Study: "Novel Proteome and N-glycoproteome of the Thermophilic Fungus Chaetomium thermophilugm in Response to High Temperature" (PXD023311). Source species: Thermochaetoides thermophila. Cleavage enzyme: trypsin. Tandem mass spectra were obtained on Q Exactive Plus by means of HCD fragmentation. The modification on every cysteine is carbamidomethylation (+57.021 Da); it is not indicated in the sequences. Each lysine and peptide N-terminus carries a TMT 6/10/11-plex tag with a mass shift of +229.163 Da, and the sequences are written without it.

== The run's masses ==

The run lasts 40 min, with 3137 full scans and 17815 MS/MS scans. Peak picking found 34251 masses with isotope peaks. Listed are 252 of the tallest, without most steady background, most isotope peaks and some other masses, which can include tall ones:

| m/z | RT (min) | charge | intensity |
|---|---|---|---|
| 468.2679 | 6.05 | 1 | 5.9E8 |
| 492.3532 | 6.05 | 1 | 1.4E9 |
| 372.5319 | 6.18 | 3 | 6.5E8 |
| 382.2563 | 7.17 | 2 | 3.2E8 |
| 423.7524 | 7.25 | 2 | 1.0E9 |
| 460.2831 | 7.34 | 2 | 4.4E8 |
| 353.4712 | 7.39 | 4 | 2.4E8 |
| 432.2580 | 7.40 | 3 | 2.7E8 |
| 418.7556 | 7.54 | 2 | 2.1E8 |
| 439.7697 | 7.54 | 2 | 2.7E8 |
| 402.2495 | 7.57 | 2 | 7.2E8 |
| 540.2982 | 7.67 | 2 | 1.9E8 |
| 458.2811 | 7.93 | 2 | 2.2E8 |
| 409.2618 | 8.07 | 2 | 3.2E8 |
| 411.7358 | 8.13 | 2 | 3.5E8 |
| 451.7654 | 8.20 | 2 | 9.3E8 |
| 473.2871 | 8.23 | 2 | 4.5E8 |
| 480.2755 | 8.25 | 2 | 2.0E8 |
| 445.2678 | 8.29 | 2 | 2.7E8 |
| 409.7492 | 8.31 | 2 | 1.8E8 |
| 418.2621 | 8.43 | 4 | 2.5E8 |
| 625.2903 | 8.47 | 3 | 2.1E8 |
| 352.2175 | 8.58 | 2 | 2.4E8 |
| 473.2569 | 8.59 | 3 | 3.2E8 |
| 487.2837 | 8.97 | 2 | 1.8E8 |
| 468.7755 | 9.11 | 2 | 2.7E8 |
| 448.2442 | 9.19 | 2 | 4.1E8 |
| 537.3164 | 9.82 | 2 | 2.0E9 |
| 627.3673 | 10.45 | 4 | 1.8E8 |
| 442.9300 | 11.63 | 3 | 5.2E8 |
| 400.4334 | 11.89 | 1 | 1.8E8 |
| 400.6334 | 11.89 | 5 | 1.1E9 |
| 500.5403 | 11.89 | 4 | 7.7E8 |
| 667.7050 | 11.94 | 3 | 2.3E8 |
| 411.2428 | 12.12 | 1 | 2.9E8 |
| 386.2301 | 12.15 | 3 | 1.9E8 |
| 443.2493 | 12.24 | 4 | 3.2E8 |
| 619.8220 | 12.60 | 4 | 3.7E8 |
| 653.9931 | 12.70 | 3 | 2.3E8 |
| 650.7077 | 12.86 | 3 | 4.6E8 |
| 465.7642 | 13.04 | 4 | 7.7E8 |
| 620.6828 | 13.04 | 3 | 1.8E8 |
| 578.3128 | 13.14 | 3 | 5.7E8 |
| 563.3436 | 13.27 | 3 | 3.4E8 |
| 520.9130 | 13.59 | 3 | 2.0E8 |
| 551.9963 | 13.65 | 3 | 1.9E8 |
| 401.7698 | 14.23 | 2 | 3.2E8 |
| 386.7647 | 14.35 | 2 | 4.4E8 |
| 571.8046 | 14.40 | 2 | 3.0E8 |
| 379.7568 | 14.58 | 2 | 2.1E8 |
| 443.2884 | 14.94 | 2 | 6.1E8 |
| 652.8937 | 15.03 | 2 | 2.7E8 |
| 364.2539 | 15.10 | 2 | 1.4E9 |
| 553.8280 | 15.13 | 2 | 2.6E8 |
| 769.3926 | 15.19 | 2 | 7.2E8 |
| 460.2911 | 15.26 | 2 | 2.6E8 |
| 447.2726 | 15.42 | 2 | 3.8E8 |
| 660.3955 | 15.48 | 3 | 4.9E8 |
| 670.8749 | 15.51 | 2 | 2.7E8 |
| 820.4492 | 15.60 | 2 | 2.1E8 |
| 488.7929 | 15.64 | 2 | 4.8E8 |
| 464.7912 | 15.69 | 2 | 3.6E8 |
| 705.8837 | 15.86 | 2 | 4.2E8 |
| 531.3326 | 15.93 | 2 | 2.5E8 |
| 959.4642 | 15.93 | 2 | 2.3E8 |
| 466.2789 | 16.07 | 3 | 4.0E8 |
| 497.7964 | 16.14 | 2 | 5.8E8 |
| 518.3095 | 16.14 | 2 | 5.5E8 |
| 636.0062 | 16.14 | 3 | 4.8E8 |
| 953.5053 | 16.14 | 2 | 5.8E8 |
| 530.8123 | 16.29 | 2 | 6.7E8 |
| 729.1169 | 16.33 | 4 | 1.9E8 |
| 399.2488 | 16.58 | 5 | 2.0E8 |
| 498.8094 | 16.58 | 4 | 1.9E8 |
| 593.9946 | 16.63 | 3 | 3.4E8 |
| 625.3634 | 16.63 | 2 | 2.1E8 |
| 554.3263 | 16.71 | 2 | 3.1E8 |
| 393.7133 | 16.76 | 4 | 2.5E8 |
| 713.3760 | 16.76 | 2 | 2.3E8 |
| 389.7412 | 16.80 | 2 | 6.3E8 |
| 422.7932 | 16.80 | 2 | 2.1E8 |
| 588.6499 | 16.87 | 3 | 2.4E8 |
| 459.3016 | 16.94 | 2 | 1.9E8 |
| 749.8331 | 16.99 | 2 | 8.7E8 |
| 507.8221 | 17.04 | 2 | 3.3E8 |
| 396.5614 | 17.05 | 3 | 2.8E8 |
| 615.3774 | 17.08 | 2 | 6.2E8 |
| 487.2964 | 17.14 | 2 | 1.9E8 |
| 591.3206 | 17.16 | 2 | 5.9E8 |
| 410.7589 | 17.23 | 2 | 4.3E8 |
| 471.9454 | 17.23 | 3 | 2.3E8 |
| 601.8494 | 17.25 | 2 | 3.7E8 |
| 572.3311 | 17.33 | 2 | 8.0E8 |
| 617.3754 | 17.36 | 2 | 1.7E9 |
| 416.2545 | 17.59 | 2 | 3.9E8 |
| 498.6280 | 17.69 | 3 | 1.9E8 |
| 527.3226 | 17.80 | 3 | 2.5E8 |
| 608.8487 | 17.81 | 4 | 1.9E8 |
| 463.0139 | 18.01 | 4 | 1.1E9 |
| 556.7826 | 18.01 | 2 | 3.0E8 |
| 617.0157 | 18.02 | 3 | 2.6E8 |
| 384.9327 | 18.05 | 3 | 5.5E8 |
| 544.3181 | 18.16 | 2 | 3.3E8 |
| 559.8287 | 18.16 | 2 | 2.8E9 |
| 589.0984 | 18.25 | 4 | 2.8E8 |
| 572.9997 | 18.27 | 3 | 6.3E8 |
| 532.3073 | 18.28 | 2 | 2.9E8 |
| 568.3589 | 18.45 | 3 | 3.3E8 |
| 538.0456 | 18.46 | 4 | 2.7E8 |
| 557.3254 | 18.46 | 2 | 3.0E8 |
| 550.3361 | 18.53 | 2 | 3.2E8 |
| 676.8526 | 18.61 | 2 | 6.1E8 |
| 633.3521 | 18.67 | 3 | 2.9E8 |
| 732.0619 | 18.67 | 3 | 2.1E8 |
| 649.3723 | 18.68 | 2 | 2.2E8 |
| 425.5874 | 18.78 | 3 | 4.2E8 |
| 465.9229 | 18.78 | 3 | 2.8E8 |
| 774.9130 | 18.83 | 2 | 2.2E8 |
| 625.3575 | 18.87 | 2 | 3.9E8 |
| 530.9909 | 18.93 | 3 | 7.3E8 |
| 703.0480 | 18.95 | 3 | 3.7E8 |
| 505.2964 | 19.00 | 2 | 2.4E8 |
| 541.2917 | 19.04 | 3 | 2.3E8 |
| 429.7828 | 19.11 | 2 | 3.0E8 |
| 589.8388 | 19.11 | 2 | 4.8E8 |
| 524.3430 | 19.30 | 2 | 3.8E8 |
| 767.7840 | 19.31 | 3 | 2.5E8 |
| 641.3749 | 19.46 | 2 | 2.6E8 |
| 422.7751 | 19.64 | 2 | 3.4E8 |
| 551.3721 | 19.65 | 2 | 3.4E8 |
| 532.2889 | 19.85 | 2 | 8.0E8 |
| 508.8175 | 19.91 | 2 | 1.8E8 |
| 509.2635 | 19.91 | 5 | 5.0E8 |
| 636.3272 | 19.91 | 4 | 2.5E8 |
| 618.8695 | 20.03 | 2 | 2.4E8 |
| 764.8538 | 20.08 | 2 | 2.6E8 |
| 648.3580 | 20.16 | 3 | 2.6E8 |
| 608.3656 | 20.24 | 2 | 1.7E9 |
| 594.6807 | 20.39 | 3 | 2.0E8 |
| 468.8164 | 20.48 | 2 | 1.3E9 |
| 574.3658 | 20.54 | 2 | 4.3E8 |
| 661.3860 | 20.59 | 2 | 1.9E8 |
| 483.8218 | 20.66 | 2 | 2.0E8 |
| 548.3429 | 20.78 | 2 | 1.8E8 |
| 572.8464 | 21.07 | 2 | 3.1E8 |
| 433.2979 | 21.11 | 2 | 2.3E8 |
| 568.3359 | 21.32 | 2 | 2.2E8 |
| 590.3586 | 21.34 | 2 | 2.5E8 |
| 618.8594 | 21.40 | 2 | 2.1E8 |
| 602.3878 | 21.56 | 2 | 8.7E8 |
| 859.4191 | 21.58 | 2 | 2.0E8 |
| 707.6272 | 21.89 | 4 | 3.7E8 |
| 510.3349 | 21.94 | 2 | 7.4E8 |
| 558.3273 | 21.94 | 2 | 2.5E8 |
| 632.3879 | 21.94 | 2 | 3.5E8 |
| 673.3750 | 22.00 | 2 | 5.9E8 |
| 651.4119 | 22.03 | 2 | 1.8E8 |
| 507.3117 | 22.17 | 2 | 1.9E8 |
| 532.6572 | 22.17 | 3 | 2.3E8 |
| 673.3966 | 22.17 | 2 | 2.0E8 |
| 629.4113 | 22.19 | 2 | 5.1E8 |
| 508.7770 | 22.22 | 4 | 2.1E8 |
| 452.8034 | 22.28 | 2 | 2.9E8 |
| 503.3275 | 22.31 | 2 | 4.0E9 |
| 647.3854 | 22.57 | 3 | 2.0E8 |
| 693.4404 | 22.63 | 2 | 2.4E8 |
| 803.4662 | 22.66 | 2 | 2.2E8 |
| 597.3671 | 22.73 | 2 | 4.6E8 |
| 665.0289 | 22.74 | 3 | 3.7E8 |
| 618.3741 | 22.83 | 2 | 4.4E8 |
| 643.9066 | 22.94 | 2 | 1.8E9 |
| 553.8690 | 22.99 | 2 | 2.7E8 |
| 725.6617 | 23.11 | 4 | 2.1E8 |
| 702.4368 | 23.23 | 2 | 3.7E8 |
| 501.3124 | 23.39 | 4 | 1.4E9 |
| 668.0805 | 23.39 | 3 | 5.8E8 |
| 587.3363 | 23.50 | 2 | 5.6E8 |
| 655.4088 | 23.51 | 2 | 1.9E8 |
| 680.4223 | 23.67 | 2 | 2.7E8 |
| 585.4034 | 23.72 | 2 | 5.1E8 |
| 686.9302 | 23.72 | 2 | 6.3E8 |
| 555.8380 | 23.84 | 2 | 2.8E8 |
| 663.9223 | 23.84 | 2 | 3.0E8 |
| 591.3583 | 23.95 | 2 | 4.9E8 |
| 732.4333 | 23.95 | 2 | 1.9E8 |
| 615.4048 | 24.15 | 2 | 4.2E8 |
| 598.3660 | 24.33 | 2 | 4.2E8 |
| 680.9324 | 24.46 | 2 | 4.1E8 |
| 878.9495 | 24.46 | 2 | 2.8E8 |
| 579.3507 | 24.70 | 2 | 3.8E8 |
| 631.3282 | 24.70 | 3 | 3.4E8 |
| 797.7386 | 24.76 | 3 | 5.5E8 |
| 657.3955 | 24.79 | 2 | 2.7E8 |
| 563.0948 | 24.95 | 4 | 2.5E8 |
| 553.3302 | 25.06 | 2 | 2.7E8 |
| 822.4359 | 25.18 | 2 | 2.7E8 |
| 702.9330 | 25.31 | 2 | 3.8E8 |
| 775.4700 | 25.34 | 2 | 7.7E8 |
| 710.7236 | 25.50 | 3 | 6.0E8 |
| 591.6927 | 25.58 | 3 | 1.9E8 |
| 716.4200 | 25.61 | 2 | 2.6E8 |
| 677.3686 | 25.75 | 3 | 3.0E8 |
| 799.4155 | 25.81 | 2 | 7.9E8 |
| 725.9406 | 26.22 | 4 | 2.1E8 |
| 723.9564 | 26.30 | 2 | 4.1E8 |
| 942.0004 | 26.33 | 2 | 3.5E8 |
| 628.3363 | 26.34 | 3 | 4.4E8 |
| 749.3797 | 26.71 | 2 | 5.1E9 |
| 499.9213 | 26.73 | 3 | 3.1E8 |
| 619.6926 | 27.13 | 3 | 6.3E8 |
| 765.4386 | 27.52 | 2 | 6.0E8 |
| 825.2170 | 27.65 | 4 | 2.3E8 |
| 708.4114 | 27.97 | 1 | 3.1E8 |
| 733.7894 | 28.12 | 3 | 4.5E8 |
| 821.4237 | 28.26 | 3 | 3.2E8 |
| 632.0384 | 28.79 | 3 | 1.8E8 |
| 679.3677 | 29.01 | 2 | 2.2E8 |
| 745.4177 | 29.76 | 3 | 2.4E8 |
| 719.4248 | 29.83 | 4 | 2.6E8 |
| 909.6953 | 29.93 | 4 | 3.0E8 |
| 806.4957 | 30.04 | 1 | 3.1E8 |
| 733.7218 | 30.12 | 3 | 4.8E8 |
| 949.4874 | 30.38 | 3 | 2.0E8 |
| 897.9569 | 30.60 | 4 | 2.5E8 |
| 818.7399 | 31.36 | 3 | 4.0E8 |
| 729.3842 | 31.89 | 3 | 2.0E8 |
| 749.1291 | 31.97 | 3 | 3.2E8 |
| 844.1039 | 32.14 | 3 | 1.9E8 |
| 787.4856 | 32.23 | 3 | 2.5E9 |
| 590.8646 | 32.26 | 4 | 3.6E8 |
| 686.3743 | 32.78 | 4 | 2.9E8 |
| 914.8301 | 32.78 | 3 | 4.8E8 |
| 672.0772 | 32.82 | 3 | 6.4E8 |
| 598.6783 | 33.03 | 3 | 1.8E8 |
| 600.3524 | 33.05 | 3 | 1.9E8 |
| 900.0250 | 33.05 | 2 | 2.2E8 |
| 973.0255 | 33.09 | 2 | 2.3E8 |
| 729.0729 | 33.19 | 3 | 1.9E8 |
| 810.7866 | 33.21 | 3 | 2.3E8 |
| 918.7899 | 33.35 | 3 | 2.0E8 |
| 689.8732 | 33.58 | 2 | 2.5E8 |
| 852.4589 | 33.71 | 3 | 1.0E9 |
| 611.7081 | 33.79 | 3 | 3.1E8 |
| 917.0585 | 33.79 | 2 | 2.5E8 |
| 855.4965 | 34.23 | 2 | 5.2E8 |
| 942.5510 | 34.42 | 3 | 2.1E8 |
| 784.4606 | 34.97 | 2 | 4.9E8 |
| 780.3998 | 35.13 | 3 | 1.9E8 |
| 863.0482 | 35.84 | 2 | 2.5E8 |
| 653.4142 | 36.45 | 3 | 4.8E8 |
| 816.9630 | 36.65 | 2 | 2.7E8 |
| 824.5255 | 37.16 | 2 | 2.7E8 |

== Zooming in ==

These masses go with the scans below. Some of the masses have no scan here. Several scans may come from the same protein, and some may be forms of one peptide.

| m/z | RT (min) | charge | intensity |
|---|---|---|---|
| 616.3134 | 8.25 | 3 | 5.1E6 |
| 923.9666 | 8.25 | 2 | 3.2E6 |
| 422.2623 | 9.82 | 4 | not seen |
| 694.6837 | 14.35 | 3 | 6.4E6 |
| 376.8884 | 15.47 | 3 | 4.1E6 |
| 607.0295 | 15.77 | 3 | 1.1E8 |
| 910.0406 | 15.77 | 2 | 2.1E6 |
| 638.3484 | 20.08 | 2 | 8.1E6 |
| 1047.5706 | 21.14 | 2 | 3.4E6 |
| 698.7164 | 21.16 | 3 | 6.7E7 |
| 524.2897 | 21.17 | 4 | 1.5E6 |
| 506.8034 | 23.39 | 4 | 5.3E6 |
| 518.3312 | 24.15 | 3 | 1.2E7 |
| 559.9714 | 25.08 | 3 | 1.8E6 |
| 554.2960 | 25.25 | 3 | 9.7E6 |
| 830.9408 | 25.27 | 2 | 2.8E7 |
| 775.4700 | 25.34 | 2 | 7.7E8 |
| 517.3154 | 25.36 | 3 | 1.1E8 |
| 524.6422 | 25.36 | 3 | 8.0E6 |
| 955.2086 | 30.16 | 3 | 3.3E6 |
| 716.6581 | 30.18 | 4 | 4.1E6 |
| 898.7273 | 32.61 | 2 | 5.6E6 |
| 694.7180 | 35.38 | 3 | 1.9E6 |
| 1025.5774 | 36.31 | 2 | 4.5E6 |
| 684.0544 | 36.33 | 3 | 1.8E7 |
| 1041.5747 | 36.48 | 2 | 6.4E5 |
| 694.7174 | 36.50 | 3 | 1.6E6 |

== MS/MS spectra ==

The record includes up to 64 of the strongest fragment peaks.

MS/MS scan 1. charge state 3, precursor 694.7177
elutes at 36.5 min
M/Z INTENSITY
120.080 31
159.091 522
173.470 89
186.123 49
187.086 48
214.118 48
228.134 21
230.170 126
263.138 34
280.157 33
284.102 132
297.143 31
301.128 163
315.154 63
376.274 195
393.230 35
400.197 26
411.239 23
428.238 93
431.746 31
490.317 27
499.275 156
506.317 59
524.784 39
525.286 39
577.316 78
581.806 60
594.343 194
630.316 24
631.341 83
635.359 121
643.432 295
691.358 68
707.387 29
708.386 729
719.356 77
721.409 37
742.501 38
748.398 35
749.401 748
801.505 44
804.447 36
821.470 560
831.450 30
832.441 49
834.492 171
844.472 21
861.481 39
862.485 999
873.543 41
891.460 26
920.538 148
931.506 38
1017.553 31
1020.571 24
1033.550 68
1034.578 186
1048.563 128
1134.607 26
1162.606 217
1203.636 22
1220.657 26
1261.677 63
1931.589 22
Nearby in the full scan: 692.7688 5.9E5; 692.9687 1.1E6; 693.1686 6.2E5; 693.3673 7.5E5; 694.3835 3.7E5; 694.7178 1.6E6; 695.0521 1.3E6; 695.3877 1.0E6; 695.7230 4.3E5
Identified fragments:
y1+: 376.274
y2+: 594.343
y3+: 708.386
y4+: 821.470
y4++: 411.239
y5+: 920.538
y6+: 1034.578
y7+: 1220.657
b1+: 393.230
b2+: 506.317
b3+: 635.359
b4+: 749.401
b5+: 862.485
b6+: 1048.563
b7+: 1162.606
b8+: 1261.677
y2-NH3+: 577.316
y3-NH3+: 691.358
y4-NH3+: 804.447
y6-NH3+: 1017.553
y7-NH3+: 1203.636
b5-H2O+: 844.472
a4+: 721.409
a5+: 834.492
a6+: 1020.571
a7+: 1134.607
internal-NV-CO: 186.123
internal-NV: 214.118
internal-NI: 228.134
internal-WN: 301.128
internal-WNV: 400.197
immonium W: 159.091
whole tag: 230.170
Peptide: YLENIWNVINW[+31.9898]K
Confidence in the match: 90%
From: Superoxide dismutase (CTHT_0068710, G0SH51, Chaetomium thermophilum)

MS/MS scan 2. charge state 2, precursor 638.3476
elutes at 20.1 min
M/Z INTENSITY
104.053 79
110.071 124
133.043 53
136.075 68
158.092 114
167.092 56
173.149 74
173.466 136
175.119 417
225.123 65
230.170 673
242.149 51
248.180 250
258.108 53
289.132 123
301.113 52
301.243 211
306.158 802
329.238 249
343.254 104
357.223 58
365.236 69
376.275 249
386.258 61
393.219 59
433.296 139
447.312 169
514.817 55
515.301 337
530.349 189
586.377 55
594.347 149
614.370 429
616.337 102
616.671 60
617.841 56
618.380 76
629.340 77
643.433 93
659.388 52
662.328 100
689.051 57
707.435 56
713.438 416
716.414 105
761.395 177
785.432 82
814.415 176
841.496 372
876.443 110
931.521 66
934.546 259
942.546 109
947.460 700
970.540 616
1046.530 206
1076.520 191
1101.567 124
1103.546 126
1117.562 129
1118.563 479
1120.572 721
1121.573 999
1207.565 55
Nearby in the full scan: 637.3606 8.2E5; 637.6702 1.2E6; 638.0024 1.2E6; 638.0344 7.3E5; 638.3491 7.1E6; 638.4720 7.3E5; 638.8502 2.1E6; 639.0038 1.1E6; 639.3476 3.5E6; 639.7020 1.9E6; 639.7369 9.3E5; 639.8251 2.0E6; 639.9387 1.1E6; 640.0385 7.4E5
Identified fragments:
y1+: 175.119
y2+: 306.158
y5+: 662.328
y6+: 761.395
y8+: 947.460
b1+: 329.238
b2+: 386.258
b3+: 515.301
b4+: 614.370
b5+: 713.438
b6+: 841.496
b7+: 970.540
y1-NH3+: 158.092
y2-NH3+: 289.132
a1+: 301.243
a4+: 586.377
a7+: 942.546
prec-H2O++: 629.340
internal-QE: 258.108
immonium M: 104.053
whole tag: 230.170
Peptide: VGQ[+0.9840]VVQEMR
Confidence in the match: 99%
From: Elongation factor 2 (CTHT_0033570, G0S5T7, Chaetomium thermophilum)

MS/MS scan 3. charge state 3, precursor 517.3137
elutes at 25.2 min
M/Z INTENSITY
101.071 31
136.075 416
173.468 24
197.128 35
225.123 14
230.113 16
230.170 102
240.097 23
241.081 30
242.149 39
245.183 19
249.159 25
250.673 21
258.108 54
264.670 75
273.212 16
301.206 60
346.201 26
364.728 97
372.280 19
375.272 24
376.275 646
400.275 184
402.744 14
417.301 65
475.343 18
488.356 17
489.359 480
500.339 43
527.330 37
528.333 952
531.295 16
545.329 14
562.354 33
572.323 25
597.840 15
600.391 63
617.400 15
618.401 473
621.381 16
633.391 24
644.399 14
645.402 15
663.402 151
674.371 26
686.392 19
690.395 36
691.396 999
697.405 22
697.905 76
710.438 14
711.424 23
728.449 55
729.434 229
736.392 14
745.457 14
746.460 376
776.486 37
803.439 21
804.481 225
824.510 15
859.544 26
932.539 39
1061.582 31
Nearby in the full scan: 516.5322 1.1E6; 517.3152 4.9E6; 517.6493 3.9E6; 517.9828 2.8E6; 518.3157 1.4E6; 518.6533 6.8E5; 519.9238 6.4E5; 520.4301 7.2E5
Identified fragments:
y1+: 376.275
y2+: 489.359
y2++: 245.183
y3+: 618.401
y4+: 746.460
y5+: 859.544
b1+: 301.206
b2+: 400.275
b3+: 528.333
b4+: 691.396
b5+: 804.481
b6+: 932.539
b7+: 1061.582
y3-H2O+: 600.391
y4-H2O+: 728.449
y4-NH3+: 729.434
y4-H2O++: 364.728
b4-NH3+: 674.371
a1+: 273.212
a2+: 372.280
a3+: 500.339
a4+: 663.402
a5+: 776.486
internal-QE-CO: 230.113
internal-QE-H2O: 240.097
internal-LQ: 242.149
internal-QE: 258.108
immonium Q: 101.071
immonium Y: 136.075
whole tag: 230.170
Peptide: AVQYLQEIK
Confidence in the match: 99%
From: Elongation factor 2 (CTHT_0033570, G0S5T7, Chaetomium thermophilum)

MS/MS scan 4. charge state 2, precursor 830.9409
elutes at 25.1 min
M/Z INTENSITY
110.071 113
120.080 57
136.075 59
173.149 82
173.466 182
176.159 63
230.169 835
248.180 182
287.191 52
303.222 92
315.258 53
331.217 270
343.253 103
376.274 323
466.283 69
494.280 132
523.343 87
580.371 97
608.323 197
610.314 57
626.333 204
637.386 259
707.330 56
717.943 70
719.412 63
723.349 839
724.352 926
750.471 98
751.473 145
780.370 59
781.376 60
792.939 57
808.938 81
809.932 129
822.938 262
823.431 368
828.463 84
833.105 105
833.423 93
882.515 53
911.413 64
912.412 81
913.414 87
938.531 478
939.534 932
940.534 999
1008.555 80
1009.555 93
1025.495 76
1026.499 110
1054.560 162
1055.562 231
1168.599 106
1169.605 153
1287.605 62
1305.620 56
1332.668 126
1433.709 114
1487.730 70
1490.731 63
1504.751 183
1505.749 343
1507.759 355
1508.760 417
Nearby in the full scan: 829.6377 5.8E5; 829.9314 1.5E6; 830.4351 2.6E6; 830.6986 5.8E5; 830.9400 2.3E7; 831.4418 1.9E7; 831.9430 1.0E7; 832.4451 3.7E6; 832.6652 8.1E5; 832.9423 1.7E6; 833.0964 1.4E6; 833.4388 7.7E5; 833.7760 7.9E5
Identified fragments:
y1+: 376.274
y2+: 523.343
y4+: 637.386
y5+: 750.471
y7+: 938.531
b1+: 331.217
b2+: 494.280
b3+: 608.323
b4+: 723.349
b5+: 780.370
b6+: 911.413
a1+: 303.222
a2+: 466.283
immonium F: 120.080
immonium Y: 136.075
whole tag: 230.169
b5+ 13C: 781.376
Peptide: TYNN[+0.9840]GMLGGFK
Confidence in the match: 99%
From: Putative mitochondrial phosphate carrier protein (CTHT_0005820, G0RY88, Chaetomium thermophilum)

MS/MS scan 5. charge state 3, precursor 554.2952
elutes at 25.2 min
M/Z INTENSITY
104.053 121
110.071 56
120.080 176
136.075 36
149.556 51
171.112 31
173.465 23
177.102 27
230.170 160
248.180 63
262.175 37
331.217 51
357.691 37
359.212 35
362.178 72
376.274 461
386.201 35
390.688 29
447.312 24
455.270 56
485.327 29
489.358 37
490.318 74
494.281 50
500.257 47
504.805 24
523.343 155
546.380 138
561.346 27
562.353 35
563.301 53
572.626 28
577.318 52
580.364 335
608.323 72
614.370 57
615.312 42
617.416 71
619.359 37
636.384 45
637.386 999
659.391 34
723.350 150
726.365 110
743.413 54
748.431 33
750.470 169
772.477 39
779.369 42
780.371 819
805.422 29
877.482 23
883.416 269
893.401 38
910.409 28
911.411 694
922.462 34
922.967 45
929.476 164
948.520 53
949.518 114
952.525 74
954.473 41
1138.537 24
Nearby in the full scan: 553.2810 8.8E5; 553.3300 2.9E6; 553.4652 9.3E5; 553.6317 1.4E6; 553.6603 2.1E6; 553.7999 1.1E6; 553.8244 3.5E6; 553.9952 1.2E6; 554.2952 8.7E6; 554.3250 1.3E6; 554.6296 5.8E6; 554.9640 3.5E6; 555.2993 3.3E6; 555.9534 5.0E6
Same neutral mass as scan 4, in a different charge state and at about the same time. Shared peaks include scan 4's b3+, b4+, b5+, b6+, y1+, y2+, y4+ and y5+.
Identified fragments:
y1+: 376.274
y2+: 523.343
y2++: 262.175
y3+: 580.364
y4+: 637.386
y5+: 750.470
b1+: 331.217
b2+: 494.281
b3+: 608.323
b4+: 723.350
b5+: 780.371
b6+: 911.411
b9+: 1138.537
y3-H2O+: 562.353
b6-H2O+: 893.401
a6+: 883.416
internal-LG: 171.112
immonium M: 104.053
immonium F: 120.080
immonium Y: 136.075
whole tag: 230.170
Peptide: TYNN[+0.9840]GMLGGFK
Confidence in the match: 99%
From: Putative mitochondrial phosphate carrier protein (CTHT_0005820, G0RY88, Chaetomium thermophilum)

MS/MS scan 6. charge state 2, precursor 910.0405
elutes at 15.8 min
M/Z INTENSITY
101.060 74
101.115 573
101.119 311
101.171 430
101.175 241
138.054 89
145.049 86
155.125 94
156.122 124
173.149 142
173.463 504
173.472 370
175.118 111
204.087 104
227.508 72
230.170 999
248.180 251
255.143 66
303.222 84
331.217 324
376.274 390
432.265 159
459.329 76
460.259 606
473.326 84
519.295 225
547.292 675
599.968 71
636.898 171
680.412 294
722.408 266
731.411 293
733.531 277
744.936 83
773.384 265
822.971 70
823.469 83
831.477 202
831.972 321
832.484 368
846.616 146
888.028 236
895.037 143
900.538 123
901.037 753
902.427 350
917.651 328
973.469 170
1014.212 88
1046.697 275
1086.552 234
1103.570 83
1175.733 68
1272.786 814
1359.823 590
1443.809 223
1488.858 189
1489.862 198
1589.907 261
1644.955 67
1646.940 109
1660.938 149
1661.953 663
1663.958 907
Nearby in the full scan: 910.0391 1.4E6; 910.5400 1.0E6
Identified fragments:
y1+: 376.274
y2+: 733.531
y3+: 846.616
y4+: 917.651
y5+: 1046.697
y6+: 1175.733
y7+: 1272.786
y7++: 636.898
y8+: 1359.823
y8++: 680.412
y9+: 1488.858
y9++: 744.936
b1+: 331.217
b2+: 460.259
b3+: 547.292
b5+: 773.384
b6+: 902.427
b7+: 973.469
b8+: 1086.552
b9+: 1443.809
b9++: 722.408
a1+: 303.222
a2+: 432.265
a3+: 519.295
prec-H2O++: 901.037
whole tag: 230.170
y9+ 13C: 1489.862
Peptide: TESPEEALKK
Confidence in the match: 99%
From: GrpE protein homolog (CTHT_0016060, G0S257, Chaetomium thermophilum)

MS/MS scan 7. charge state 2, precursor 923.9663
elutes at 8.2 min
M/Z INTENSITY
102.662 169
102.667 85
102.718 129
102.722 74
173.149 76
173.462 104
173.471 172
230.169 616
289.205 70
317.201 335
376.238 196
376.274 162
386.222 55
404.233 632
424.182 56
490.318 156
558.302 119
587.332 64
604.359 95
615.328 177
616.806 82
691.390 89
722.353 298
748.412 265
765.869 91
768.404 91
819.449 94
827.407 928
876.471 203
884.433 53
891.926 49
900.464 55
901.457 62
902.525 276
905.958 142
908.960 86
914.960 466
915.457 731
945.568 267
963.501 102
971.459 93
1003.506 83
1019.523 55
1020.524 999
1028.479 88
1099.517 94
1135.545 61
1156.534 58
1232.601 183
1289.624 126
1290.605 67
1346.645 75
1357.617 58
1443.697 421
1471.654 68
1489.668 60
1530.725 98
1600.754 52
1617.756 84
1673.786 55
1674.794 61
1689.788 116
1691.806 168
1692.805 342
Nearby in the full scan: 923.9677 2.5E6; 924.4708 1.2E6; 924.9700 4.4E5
Identified fragments:
y1+: 376.274
y2+: 490.318
y3+: 604.359
y4+: 691.390
y5+: 748.412
y6+: 819.449
y7+: 876.471
y8+: 963.501
y9+: 1020.524
y10+: 1135.545
y11+: 1232.601
y11++: 616.806
y12+: 1289.624
y13+: 1346.645
y14+: 1443.697
y14++: 722.353
y15+: 1530.725
y15++: 765.869
b1+: 317.201
b2+: 404.233
b4+: 558.302
b5+: 615.328
b7+: 827.407
b8+: 884.433
b9+: 971.459
b10+: 1028.479
b11+: 1099.517
b12+: 1156.534
b14+: 1357.617
b15+: 1471.654
y3-NH3+: 587.332
y9-NH3+: 1003.506
b2-H2O+: 386.222
a1+: 289.205
a2+: 376.238
prec-H2O++: 914.960
prec-NH3++: 915.457
internal-PGGPD: 424.182
whole tag: 230.169
Peptide: SSPGGPDGSGAGSNNK
Confidence in the match: 99%
From: Metallo-beta-lactamase domain-containing protein (CTHT_0048770, G0SB38, Chaetomium thermophilum)

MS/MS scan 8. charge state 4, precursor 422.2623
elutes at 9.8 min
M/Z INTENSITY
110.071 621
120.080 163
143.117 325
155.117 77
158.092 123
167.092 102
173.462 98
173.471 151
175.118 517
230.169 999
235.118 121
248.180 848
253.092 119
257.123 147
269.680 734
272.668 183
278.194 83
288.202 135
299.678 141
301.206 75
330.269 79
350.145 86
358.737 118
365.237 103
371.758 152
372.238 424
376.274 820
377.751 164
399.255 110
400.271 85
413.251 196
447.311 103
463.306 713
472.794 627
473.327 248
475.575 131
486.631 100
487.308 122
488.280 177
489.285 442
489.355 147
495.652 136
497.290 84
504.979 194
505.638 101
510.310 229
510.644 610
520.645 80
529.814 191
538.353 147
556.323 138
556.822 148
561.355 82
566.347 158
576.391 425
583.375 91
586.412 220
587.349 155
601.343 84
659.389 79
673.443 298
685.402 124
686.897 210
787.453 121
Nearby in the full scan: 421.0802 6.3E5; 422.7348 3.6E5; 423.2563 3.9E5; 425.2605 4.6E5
Identified fragments: none made
Peptide: unidentified

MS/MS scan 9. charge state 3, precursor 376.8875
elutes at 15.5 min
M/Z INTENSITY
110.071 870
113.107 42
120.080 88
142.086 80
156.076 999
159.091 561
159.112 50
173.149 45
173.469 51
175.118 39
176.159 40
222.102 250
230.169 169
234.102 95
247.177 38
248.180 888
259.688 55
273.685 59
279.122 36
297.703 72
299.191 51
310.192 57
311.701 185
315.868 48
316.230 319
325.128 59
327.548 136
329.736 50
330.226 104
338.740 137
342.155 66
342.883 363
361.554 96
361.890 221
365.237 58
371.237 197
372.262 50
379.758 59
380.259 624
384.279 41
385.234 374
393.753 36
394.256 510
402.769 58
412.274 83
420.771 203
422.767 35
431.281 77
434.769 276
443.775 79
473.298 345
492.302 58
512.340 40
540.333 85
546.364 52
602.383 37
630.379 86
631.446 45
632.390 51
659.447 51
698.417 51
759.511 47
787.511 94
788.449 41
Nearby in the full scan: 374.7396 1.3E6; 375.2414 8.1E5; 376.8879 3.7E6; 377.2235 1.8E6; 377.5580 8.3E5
Identified fragments: none made
Peptide: unknown

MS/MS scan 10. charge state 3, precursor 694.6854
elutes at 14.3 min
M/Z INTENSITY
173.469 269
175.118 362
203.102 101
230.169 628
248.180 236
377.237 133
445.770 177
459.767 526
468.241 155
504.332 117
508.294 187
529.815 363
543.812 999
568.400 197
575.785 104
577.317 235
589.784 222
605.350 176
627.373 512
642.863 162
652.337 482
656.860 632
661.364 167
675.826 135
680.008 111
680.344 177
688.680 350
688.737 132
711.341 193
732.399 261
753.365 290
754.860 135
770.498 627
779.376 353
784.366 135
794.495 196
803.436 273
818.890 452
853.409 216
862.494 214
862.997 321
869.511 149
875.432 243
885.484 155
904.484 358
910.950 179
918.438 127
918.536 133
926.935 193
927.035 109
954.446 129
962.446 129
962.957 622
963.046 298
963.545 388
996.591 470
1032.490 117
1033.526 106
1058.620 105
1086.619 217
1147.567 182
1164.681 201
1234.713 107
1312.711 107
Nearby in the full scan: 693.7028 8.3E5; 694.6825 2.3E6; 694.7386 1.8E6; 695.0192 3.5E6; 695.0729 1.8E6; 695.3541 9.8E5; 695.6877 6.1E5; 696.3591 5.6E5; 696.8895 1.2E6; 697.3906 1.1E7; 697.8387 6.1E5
Identified fragments:
y1+: 175.118
y6+: 661.364
y7+: 732.399
y8+: 803.436
y9+: 904.484
y10+: 1033.526
y11+: 1147.567
y12++: 652.337
y14++: 753.365
y16++: 853.409
b1+: 377.237
b3+: 577.317
b5+: 779.376
b6++: 468.241
b8++: 589.784
b10++: 675.826
b11++: 711.341
b12++: 754.860
b13++: 818.890
b14++: 875.432
b15++: 910.950
b7-NH3+: 1032.490
prec-H2O+++: 688.680
whole tag: 230.169
Peptide: FAESDRNETAASQLASR
Confidence in the match: 99%
From: tRNA wybutosine-synthesizing protein 4 (CTHT_0005830, G0RY89, Chaetomium thermophilum)

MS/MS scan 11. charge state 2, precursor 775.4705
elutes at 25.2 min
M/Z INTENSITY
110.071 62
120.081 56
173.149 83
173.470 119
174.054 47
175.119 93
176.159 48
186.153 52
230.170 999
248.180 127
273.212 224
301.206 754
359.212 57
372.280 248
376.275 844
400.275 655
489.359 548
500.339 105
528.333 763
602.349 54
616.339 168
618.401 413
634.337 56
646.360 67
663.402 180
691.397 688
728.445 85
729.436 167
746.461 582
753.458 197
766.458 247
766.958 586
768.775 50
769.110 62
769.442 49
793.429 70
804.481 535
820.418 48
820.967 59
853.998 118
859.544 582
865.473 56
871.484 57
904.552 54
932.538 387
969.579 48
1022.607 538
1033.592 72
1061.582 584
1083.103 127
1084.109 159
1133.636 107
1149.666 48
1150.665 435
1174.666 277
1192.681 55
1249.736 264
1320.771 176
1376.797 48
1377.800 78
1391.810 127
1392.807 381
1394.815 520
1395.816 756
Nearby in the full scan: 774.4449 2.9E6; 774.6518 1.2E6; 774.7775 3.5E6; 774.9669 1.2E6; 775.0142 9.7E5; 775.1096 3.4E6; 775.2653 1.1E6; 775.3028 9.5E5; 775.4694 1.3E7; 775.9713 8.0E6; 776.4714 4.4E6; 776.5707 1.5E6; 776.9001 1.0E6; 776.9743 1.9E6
The same neutral mass as scan 3, in a different charge state and at about the same time. The peaks in common include that scan's b5+, b6+, b7+, y1+, y2+, y3+, y4+ and y5+.
Identified fragments:
y1+: 376.275
y2+: 489.359
y3+: 618.401
y4+: 746.461
y5+: 859.544
y6+: 1022.607
y7+: 1150.665
y8+: 1249.736
b1+: 301.206
b2+: 400.275
b3+: 528.333
b4+: 691.397
b5+: 804.481
b6+: 932.538
b7+: 1061.582
b8+: 1174.666
y4-H2O+: 728.445
y4-NH3+: 729.436
y7-NH3+: 1133.636
a1+: 273.212
a2+: 372.280
a3+: 500.339
a4+: 663.402
a7+: 1033.592
prec-H2O++: 766.458
prec-NH3++: 766.958
whole tag: 230.170
Peptide: AVQYLQEIK
Confidence in the match: 99%
From: Elongation factor 2 (CTHT_0033570, G0S5T7, Chaetomium thermophilum)

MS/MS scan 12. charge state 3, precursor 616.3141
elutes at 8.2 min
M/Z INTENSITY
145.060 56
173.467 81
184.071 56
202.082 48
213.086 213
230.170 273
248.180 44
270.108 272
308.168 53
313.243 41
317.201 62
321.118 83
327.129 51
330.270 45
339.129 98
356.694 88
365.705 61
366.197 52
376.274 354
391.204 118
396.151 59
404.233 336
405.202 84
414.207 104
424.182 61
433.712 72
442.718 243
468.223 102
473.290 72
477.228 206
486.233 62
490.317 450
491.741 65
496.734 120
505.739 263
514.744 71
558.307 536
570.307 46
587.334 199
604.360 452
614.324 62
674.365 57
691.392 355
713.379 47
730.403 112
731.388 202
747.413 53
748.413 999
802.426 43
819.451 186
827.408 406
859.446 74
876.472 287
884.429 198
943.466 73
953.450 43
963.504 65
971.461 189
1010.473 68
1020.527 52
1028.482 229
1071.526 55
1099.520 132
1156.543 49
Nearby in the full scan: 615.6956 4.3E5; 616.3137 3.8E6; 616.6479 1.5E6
The same neutral mass as scan 7, at another charge and at about the same time. Shared peaks include that scan's y2+, y3+, y4+, y5+, y6+, y7+, y8+ and y9+.
Identified fragments:
y1+: 376.274
y2+: 490.317
y3+: 604.360
y4+: 691.392
y5+: 748.413
y6+: 819.451
y7+: 876.472
y8+: 963.504
y9+: 1020.527
b1+: 317.201
b2+: 404.233
b4+: 558.307
b7+: 827.408
b8+: 884.429
b9+: 971.461
b10+: 1028.482
b11+: 1099.520
b12+: 1156.543
y3-NH3+: 587.334
y4-NH3+: 674.365
y5-H2O+: 730.403
y5-NH3+: 731.388
y5-H2O++: 365.705
y5-NH3++: 366.197
y6-NH3+: 802.426
y7-NH3+: 859.446
b9-H2O+: 953.450
b10-H2O+: 1010.473
a3+: 473.290
a9+: 943.466
a11+: 1071.526
internal-GS: 145.060
internal-SN-H2O: 184.071
internal-SN: 202.082
internal-PD: 213.086
internal-GPD: 270.108
internal-GGPD: 327.129
internal-PGGPD: 424.182
whole tag: 230.170
Peptide: SSPGGPDGSGAGSNNK
Confidence in the match: 99%
From: Metallo-beta-lactamase domain-containing protein (CTHT_0048770, G0SB38, Chaetomium thermophilum)

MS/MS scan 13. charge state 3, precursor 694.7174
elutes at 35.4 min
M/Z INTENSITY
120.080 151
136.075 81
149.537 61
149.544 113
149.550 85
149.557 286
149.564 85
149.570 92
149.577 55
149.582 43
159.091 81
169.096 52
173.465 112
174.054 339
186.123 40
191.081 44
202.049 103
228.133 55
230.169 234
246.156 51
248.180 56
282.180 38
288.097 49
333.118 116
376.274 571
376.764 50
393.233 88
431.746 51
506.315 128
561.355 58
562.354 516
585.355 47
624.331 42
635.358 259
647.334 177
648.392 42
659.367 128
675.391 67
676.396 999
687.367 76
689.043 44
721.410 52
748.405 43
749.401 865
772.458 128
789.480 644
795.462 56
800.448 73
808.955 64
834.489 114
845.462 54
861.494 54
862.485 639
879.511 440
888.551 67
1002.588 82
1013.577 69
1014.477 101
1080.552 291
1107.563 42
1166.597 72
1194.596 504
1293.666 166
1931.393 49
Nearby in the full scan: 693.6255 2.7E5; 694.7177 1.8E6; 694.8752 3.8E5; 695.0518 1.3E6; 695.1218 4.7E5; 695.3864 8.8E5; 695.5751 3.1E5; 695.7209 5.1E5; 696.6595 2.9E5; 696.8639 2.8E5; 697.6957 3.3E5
Same precursor as scan 1. A modification may sit on another residue here, which would move the fragments between the two sites. The peaks in common include scan 1's b1+, b2+, b3+, b4+, b5+ and y1+.
Identified fragments:
y1+: 376.274
y2+: 562.354
y3+: 676.396
y4+: 789.480
y5+: 888.551
y6+: 1002.588
y11++: 845.462
b1+: 393.233
b2+: 506.315
b3+: 635.358
b4+: 749.401
b5+: 862.485
b6+: 1080.552
b7+: 1194.596
b8+: 1293.666
y3-NH3+: 659.367
y4-NH3+: 772.458
a4+: 721.410
a5+: 834.489
a7+: 1166.597
prec-NH3+++: 689.043
internal-NI: 228.133
internal-W[+31.9898]N: 333.118
immonium Y: 136.075
immonium W: 159.091
whole tag: 230.169
Peptide: YLENIW[+31.9898]NVINWK
Confidence in the match: 90%
From: Superoxide dismutase (CTHT_0068710, G0SH51, Chaetomium thermophilum)

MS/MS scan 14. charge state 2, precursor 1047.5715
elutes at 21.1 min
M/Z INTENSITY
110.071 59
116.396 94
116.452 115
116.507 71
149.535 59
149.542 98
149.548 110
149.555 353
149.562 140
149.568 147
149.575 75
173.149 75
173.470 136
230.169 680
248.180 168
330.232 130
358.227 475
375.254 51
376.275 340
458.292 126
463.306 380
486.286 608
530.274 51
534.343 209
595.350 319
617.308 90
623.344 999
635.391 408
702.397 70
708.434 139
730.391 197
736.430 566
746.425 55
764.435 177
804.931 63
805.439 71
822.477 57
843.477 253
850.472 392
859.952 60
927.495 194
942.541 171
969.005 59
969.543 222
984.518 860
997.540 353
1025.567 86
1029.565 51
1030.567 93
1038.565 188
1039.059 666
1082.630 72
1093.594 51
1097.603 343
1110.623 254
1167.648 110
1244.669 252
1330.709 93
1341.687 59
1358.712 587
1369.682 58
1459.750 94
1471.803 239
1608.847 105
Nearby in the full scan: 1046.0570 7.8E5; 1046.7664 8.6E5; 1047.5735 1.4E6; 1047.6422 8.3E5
Identified fragments:
y1+: 376.275
y2+: 463.306
y3+: 534.343
y4+: 635.391
y5+: 764.435
y6+: 927.495
y7+: 984.518
y8+: 1097.603
y9+: 1244.669
y10+: 1358.712
y11+: 1471.803
y12+: 1608.847
y12++: 804.931
b1+: 358.227
b2+: 486.286
b3+: 623.344
b4+: 736.430
b5+: 850.472
b6+: 997.540
b7+: 1110.623
b8+: 1167.648
b9+: 1330.709
b10+: 1459.750
y5-H2O+: 746.425
y10-NH3+: 1341.687
b7-NH3+: 1093.594
a1+: 330.232
a2+: 458.292
a3+: 595.350
a4+: 708.434
a5+: 822.477
a6+: 969.543
a7+: 1082.630
prec-H2O++: 1038.565
prec-NH3++: 1039.059
immonium H: 110.071
whole tag: 230.169
y12++ 13C: 805.439
Peptide: QQHINFLGYETASK
Confidence in the match: 99%
From: Putative mitochondrial phosphate carrier protein (CTHT_0005820, G0RY88, Chaetomium thermophilum)

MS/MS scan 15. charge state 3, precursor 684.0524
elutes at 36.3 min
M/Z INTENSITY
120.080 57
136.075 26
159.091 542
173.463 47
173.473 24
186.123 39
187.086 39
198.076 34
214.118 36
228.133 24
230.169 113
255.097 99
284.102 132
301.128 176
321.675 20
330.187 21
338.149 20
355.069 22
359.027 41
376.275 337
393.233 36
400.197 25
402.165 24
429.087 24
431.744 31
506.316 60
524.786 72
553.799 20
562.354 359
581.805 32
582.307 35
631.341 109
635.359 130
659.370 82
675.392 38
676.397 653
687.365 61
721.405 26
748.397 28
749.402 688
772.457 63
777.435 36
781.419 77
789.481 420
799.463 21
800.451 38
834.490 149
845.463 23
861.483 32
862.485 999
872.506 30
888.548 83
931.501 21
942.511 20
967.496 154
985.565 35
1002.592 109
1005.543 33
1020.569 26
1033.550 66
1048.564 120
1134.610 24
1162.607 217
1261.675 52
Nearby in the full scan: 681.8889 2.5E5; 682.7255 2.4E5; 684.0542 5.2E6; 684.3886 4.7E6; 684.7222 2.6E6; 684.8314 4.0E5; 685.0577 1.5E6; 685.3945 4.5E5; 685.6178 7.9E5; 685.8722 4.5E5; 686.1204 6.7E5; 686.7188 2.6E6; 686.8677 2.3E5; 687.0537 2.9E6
Relative to scan 13, the neutral mass is about 31.99 Da lighter. Shared peaks include scan 13's b4+, b5+, y1+, y2+, y3+, y4+, y5+ and y6+. Shifted by that mass: scan 13's b6+ to 1048.564, b7+ to 1162.607, b8+ to 1261.675.
Identified fragments:
y1+: 376.275
y2+: 562.354
y3+: 676.397
y4+: 789.481
y5+: 888.548
y6+: 1002.592
b1+: 393.233
b2+: 506.316
b3+: 635.359
b4+: 749.402
b5+: 862.485
b6+: 1048.564
b7+: 1162.607
b8+: 1261.675
y3-NH3+: 659.370
y3-NH3++: 330.187
y4-NH3+: 772.457
y6-NH3+: 985.565
b5-NH3+: 845.463
a4+: 721.405
a5+: 834.490
a6+: 1020.569
a7+: 1134.610
internal-NV-CO: 186.123
internal-NV: 214.118
internal-NI: 228.133
internal-WN: 301.128
internal-WNV: 400.197
immonium Y: 136.075
immonium W: 159.091
whole tag: 230.169
Peptide: YLENIWNVINWK
Confidence in the match: 99%
From: Superoxide dismutase (CTHT_0068710, G0SH51, Chaetomium thermophilum)

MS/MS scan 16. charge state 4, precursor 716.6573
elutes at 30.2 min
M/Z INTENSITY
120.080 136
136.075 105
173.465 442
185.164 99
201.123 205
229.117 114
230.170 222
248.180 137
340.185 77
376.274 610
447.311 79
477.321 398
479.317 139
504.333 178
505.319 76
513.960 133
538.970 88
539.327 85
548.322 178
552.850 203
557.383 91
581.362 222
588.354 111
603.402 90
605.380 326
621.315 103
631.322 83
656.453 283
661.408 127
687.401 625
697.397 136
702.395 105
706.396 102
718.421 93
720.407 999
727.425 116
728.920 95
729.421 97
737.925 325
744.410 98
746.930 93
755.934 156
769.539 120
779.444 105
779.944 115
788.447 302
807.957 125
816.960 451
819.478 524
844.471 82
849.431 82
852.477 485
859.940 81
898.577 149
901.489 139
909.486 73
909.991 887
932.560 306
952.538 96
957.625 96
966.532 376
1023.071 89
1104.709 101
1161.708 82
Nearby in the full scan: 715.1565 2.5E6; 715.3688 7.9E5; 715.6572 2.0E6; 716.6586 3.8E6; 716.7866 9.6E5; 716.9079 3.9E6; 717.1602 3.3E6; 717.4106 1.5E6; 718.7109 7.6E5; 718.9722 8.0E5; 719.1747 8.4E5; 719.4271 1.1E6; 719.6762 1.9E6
Identified fragments:
y1+: 376.274
y2+: 477.321
y3+: 605.380
y4+: 720.407
y5+: 819.478
y6+: 932.560
b4+: 957.625
b4++: 479.317
b5++: 552.850
b6+: 1161.708
b6++: 581.362
b8++: 687.401
b9++: 737.925
b10++: 788.447
b11++: 816.960
b12++: 852.477
b13++: 909.991
b14++: 966.532
b15++: 1023.071
y3-NH3+: 588.354
y4-H2O+: 702.395
b9-H2O++: 728.920
b10-H2O++: 779.444
b11-H2O++: 807.957
internal-N[+0.9840]L-CO: 201.123
internal-N[+0.9840]L: 229.117
immonium F: 120.080
whole tag: 230.170
b9-H2O++ 13C: 729.421
b10-H2O++ 13C: 779.944
Peptide: KIWAFGPDTTGAN[+0.9840]LLVDQTK
Confidence in the match: 98%
From: Elongation factor 2 (CTHT_0033570, G0S5T7, Chaetomium thermophilum)

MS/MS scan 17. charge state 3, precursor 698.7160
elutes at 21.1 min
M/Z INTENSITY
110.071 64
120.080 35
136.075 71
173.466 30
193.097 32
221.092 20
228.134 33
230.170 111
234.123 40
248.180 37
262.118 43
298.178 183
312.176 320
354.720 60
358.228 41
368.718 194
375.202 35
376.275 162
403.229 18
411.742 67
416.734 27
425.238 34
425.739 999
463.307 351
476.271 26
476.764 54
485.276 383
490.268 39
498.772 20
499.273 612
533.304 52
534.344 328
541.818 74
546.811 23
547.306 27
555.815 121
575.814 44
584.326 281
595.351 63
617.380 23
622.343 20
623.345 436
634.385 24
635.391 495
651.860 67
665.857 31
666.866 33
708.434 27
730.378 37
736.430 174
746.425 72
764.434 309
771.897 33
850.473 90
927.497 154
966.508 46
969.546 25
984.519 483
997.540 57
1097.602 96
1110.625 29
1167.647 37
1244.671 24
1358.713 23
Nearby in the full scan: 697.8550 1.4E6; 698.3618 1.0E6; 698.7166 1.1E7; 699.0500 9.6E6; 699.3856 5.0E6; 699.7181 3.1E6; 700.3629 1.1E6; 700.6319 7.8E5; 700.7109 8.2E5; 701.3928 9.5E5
Same neutral mass as scan 14, at another charge and at about the same time. Shared peaks include that scan's y3+, y4+, y5+, y6+, y7+, y8+, y9+ and y10+.
Identified fragments:
y1+: 376.275
y2+: 463.307
y3+: 534.344
y4+: 635.391
y5+: 764.434
y6+: 927.497
y7+: 984.519
y8+: 1097.602
y9+: 1244.671
y10+: 1358.713
b1+: 358.228
b3+: 623.345
b3++: 312.176
b4+: 736.430
b4++: 368.718
b5+: 850.473
b5++: 425.739
b6+: 997.540
b6++: 499.273
b7+: 1110.625
b7++: 555.815
b8+: 1167.647
b8++: 584.326
b9++: 665.857
b10++: 730.378
y4-H2O+: 617.380
y5-H2O+: 746.425
y7-H2O+: 966.508
b5-H2O++: 416.734
b6-H2O++: 490.268
b7-H2O++: 546.811
b7-NH3++: 547.306
b8-NH3++: 575.814
b11-H2O++: 771.897
a3+: 595.351
a4+: 708.434
a6+: 969.546
internal-GY-CO: 193.097
internal-GY: 221.092
internal-IN: 228.134
internal-NF-CO: 234.123
internal-NF: 262.118
internal-INF: 375.202
immonium H: 110.071
immonium F: 120.080
immonium Y: 136.075
whole tag: 230.170
Peptide: QQHINFLGYETASK
Confidence in the match: 99%
From: Putative mitochondrial phosphate carrier protein (CTHT_0005820, G0RY88, Chaetomium thermophilum)

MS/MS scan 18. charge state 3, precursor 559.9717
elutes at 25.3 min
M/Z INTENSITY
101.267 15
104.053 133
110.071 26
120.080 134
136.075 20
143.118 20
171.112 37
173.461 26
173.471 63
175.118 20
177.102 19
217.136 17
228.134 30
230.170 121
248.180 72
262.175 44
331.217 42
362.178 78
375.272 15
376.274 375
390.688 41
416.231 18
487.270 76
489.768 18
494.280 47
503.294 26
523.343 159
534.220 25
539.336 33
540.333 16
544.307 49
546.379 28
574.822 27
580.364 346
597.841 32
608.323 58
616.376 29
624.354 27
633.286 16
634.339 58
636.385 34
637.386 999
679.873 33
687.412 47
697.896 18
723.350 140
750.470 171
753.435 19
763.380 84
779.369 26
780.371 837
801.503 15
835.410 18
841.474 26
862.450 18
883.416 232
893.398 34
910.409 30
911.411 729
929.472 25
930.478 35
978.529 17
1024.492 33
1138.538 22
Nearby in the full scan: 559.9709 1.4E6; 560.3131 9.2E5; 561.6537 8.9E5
Identified fragments:
y1+: 376.274
y2+: 523.343
y2++: 262.175
y3+: 580.364
y4+: 637.386
y5+: 750.470
b1+: 331.217
b2+: 494.280
b3+: 608.323
b4+: 723.350
b5+: 780.371
internal-LG-CO: 143.118
internal-LG: 171.112
internal-LGG: 228.134
immonium M: 104.053
immonium F: 120.080
immonium Y: 136.075
whole tag: 230.170
Peptide: TYNN[+0.9840]GM[+15.9949]LGGFK isolated at M+1
Confidence in the match: 90%
From: Putative mitochondrial phosphate carrier protein (CTHT_0005820, G0RY88, Chaetomium thermophilum)

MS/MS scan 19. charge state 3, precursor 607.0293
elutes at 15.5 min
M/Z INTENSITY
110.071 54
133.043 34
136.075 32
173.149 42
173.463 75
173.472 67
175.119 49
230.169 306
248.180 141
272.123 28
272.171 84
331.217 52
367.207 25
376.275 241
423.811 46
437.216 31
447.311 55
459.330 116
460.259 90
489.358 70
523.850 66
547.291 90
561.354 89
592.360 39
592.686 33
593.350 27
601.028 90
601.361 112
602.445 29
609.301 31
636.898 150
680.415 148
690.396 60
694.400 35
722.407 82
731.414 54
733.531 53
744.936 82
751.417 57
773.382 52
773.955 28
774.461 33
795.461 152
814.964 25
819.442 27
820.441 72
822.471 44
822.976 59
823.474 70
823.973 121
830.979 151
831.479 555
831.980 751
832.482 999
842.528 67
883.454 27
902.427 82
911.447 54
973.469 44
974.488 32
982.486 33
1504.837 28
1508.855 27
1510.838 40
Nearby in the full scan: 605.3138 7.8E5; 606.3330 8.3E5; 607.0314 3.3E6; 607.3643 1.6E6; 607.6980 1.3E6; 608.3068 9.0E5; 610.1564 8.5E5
Same neutral mass as scan 6, in a different charge state and at about the same time. The peaks in common include that scan's b6+, b7+, b9++, y1+, y2+, y7++, y8++ and y9++.
Identified fragments:
y1+: 376.275
y2+: 733.531
y3++: 423.811
y4++: 459.330
y5++: 523.850
y7++: 636.898
y8++: 680.415
y9++: 744.936
b1+: 331.217
b2+: 460.259
b3+: 547.291
b5+: 773.382
b6+: 902.427
b7+: 973.469
b9++: 722.407
prec-H2O+++: 601.028
whole tag: 230.169
prec-H2O+++ 13C: 601.361
Peptide: TESPEEALKK
Confidence in the match: 99%
From: GrpE protein homolog (CTHT_0016060, G0S257, Chaetomium thermophilum)

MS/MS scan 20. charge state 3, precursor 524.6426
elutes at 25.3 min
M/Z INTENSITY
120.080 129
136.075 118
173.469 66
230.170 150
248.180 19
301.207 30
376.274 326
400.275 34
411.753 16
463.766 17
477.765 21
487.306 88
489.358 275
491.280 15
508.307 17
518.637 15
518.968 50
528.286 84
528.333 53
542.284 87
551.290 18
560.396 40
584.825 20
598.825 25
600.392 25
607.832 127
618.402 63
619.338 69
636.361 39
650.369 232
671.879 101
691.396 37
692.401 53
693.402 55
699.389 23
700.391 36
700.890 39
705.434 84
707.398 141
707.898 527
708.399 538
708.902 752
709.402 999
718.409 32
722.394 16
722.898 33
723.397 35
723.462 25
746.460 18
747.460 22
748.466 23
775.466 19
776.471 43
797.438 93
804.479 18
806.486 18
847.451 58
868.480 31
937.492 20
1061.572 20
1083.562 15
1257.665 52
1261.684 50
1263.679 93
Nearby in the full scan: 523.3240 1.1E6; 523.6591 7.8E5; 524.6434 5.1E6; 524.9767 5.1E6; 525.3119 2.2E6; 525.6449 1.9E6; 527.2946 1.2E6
Against scan 11, this peptide measures about 21.98 Da heavier. The peaks in common include that scan's b1+, b2+, b3+, b4+, b5+, y1+ and y2+. Moved by the same mass: that scan's b7+ to 1083.562.
Identified fragments:
y1+: 376.274
y2+: 489.358
y8++: 636.361
b1+: 301.207
b2+: 400.275
b3+: 528.333
b4+: 691.396
b5+: 804.479
b7+: 1083.562
prec-H2O+++: 518.637
prec-NH3+++: 518.968
immonium Y: 136.075
whole tag: 230.170
Peptide: AVQYLQEIK and a sodium ion in place of a proton (+21.982 Da), position not fixed by the fragments
Confidence in the match: 90%
From: Elongation factor 2 (CTHT_0033570, G0S5T7, Chaetomium thermophilum)

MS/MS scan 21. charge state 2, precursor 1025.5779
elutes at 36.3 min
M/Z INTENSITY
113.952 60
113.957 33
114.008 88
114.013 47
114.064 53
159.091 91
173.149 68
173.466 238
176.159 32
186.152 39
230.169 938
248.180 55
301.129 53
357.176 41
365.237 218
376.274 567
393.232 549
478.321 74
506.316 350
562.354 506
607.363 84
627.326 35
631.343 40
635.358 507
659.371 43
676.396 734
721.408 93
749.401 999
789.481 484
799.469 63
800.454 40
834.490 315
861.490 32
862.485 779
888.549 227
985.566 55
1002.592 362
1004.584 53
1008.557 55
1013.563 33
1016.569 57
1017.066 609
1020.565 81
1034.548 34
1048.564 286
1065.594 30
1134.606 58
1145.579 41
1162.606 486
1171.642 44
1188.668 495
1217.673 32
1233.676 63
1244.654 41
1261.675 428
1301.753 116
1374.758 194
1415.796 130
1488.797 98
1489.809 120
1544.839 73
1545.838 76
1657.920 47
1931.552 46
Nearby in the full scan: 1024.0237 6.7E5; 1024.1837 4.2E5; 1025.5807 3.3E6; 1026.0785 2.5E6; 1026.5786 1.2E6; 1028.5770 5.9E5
The same neutral mass as scan 15, at another charge and at about the same time. The peaks in common include that scan's b7+, b8+, y1+, y2+, y3+, y4+, y5+ and y6+.
Identified fragments:
y1+: 376.274
y2+: 562.354
y3+: 676.396
y4+: 789.481
y5+: 888.549
y6+: 1002.592
y7+: 1188.668
y8+: 1301.753
y9+: 1415.796
y10+: 1544.839
y11+: 1657.920
b1+: 393.232
b2+: 506.316
b3+: 635.358
b4+: 749.401
b5+: 862.485
b6+: 1048.564
b7+: 1162.606
b8+: 1261.675
b9+: 1374.758
b10+: 1488.797
y3-NH3+: 659.371
y6-NH3+: 985.566
y7-NH3+: 1171.642
b7-NH3+: 1145.579
b8-NH3+: 1244.654
a1+: 365.237
a2+: 478.321
a3+: 607.363
a4+: 721.408
a5+: 834.490
a6+: 1020.565
a7+: 1134.606
a8+: 1233.676
prec-H2O++: 1016.569
prec-NH3++: 1017.066
internal-WN: 301.129
internal-LEN: 357.176
immonium W: 159.091
whole tag: 230.169
b10+ 13C: 1489.809
y10+ 13C: 1545.838
Peptide: YLENIWNVINWK
Confidence in the match: 99%
From: Superoxide dismutase (CTHT_0068710, G0SH51, Chaetomium thermophilum)

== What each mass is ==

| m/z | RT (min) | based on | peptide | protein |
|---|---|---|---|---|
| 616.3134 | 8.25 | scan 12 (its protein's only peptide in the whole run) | SSPGGPDGSGAGSNNK | Metallo-beta-lactamase domain-containing protein (G0SB38) (rests on one peptide) |
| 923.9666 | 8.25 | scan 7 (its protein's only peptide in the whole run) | SSPGGPDGSGAGSNNK | Metallo-beta-lactamase domain-containing protein (G0SB38) (rests on one peptide) |
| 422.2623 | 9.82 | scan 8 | unknown | - |
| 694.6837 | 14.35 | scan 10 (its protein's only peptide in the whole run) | FAESDRNETAASQLASR | tRNA wybutosine-synthesizing protein 4 (G0RY89) (rests on one peptide) |
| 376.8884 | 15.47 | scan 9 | unknown | - |
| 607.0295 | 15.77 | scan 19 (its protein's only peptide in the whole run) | TESPEEALKK | GrpE protein homolog (G0S257) (rests on one peptide) |
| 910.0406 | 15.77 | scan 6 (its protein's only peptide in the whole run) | TESPEEALKK | GrpE protein homolog (G0S257) (rests on one peptide) |
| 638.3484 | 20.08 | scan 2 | VGQ[+0.9840]VVQEMR | Elongation factor 2 (G0S5T7) |
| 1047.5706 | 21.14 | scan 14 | QQHINFLGYETASK | Putative mitochondrial phosphate carrier protein (G0RY88) |
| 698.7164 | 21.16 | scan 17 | QQHINFLGYETASK | Putative mitochondrial phosphate carrier protein (G0RY88) |
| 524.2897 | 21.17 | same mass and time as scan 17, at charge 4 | QQHINFLGYETASK | Putative mitochondrial phosphate carrier protein (G0RY88) |
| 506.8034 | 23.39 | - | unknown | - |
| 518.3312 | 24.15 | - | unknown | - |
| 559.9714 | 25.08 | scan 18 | TYNN[+0.9840]GM[+15.9949]LGGFK isolated at M+1 | Putative mitochondrial phosphate carrier protein (G0RY88) |
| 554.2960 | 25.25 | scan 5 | TYNN[+0.9840]GMLGGFK | Putative mitochondrial phosphate carrier protein (G0RY88) |
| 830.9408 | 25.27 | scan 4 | TYNN[+0.9840]GMLGGFK | Putative mitochondrial phosphate carrier protein (G0RY88) |
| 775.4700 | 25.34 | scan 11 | AVQYLQEIK | Elongation factor 2 (G0S5T7) |
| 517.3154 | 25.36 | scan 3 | AVQYLQEIK | Elongation factor 2 (G0S5T7) |
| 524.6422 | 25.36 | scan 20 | AVQYLQEIK with a sodium ion in place of a proton (+21.982 Da); the site is not settled | Elongation factor 2 (G0S5T7) |
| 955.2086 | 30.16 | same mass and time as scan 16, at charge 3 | KIWAFGPDTTGAN[+0.9840]LLVDQTK | Elongation factor 2 (G0S5T7) |
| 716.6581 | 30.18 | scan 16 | KIWAFGPDTTGAN[+0.9840]LLVDQTK | Elongation factor 2 (G0S5T7) |
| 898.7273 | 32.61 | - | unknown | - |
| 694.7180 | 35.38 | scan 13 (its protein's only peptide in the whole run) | YLENIW[+31.9898]NVINWK | Superoxide dismutase (G0SH51) (rests on one peptide) |
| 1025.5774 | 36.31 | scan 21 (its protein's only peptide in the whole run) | YLENIWNVINWK | Superoxide dismutase (G0SH51) (rests on one peptide) |
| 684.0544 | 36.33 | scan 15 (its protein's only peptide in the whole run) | YLENIWNVINWK | Superoxide dismutase (G0SH51) (rests on one peptide) |
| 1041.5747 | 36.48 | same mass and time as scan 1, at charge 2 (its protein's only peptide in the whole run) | YLENIWNVINW[+31.9898]K | Superoxide dismutase (G0SH51) (rests on one peptide) |
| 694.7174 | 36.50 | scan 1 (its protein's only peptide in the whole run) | YLENIWNVINW[+31.9898]K | Superoxide dismutase (G0SH51) (rests on one peptide) |

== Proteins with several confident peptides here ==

- Scans 2, 3, 11, 16 and 20: 3 peptides of Elongation factor 2 (CTHT_0033570, G0S5T7, Chaetomium thermophilum). These scans cover residues 634-662 and 818-826 of its 845 residues.
- Scans 4, 5, 14, 17 and 18: 2 peptides of Putative mitochondrial phosphate carrier protein (CTHT_0005820, G0RY88, Chaetomium thermophilum). These scans cover residues 49-59 and 97-110 of its 293 residues.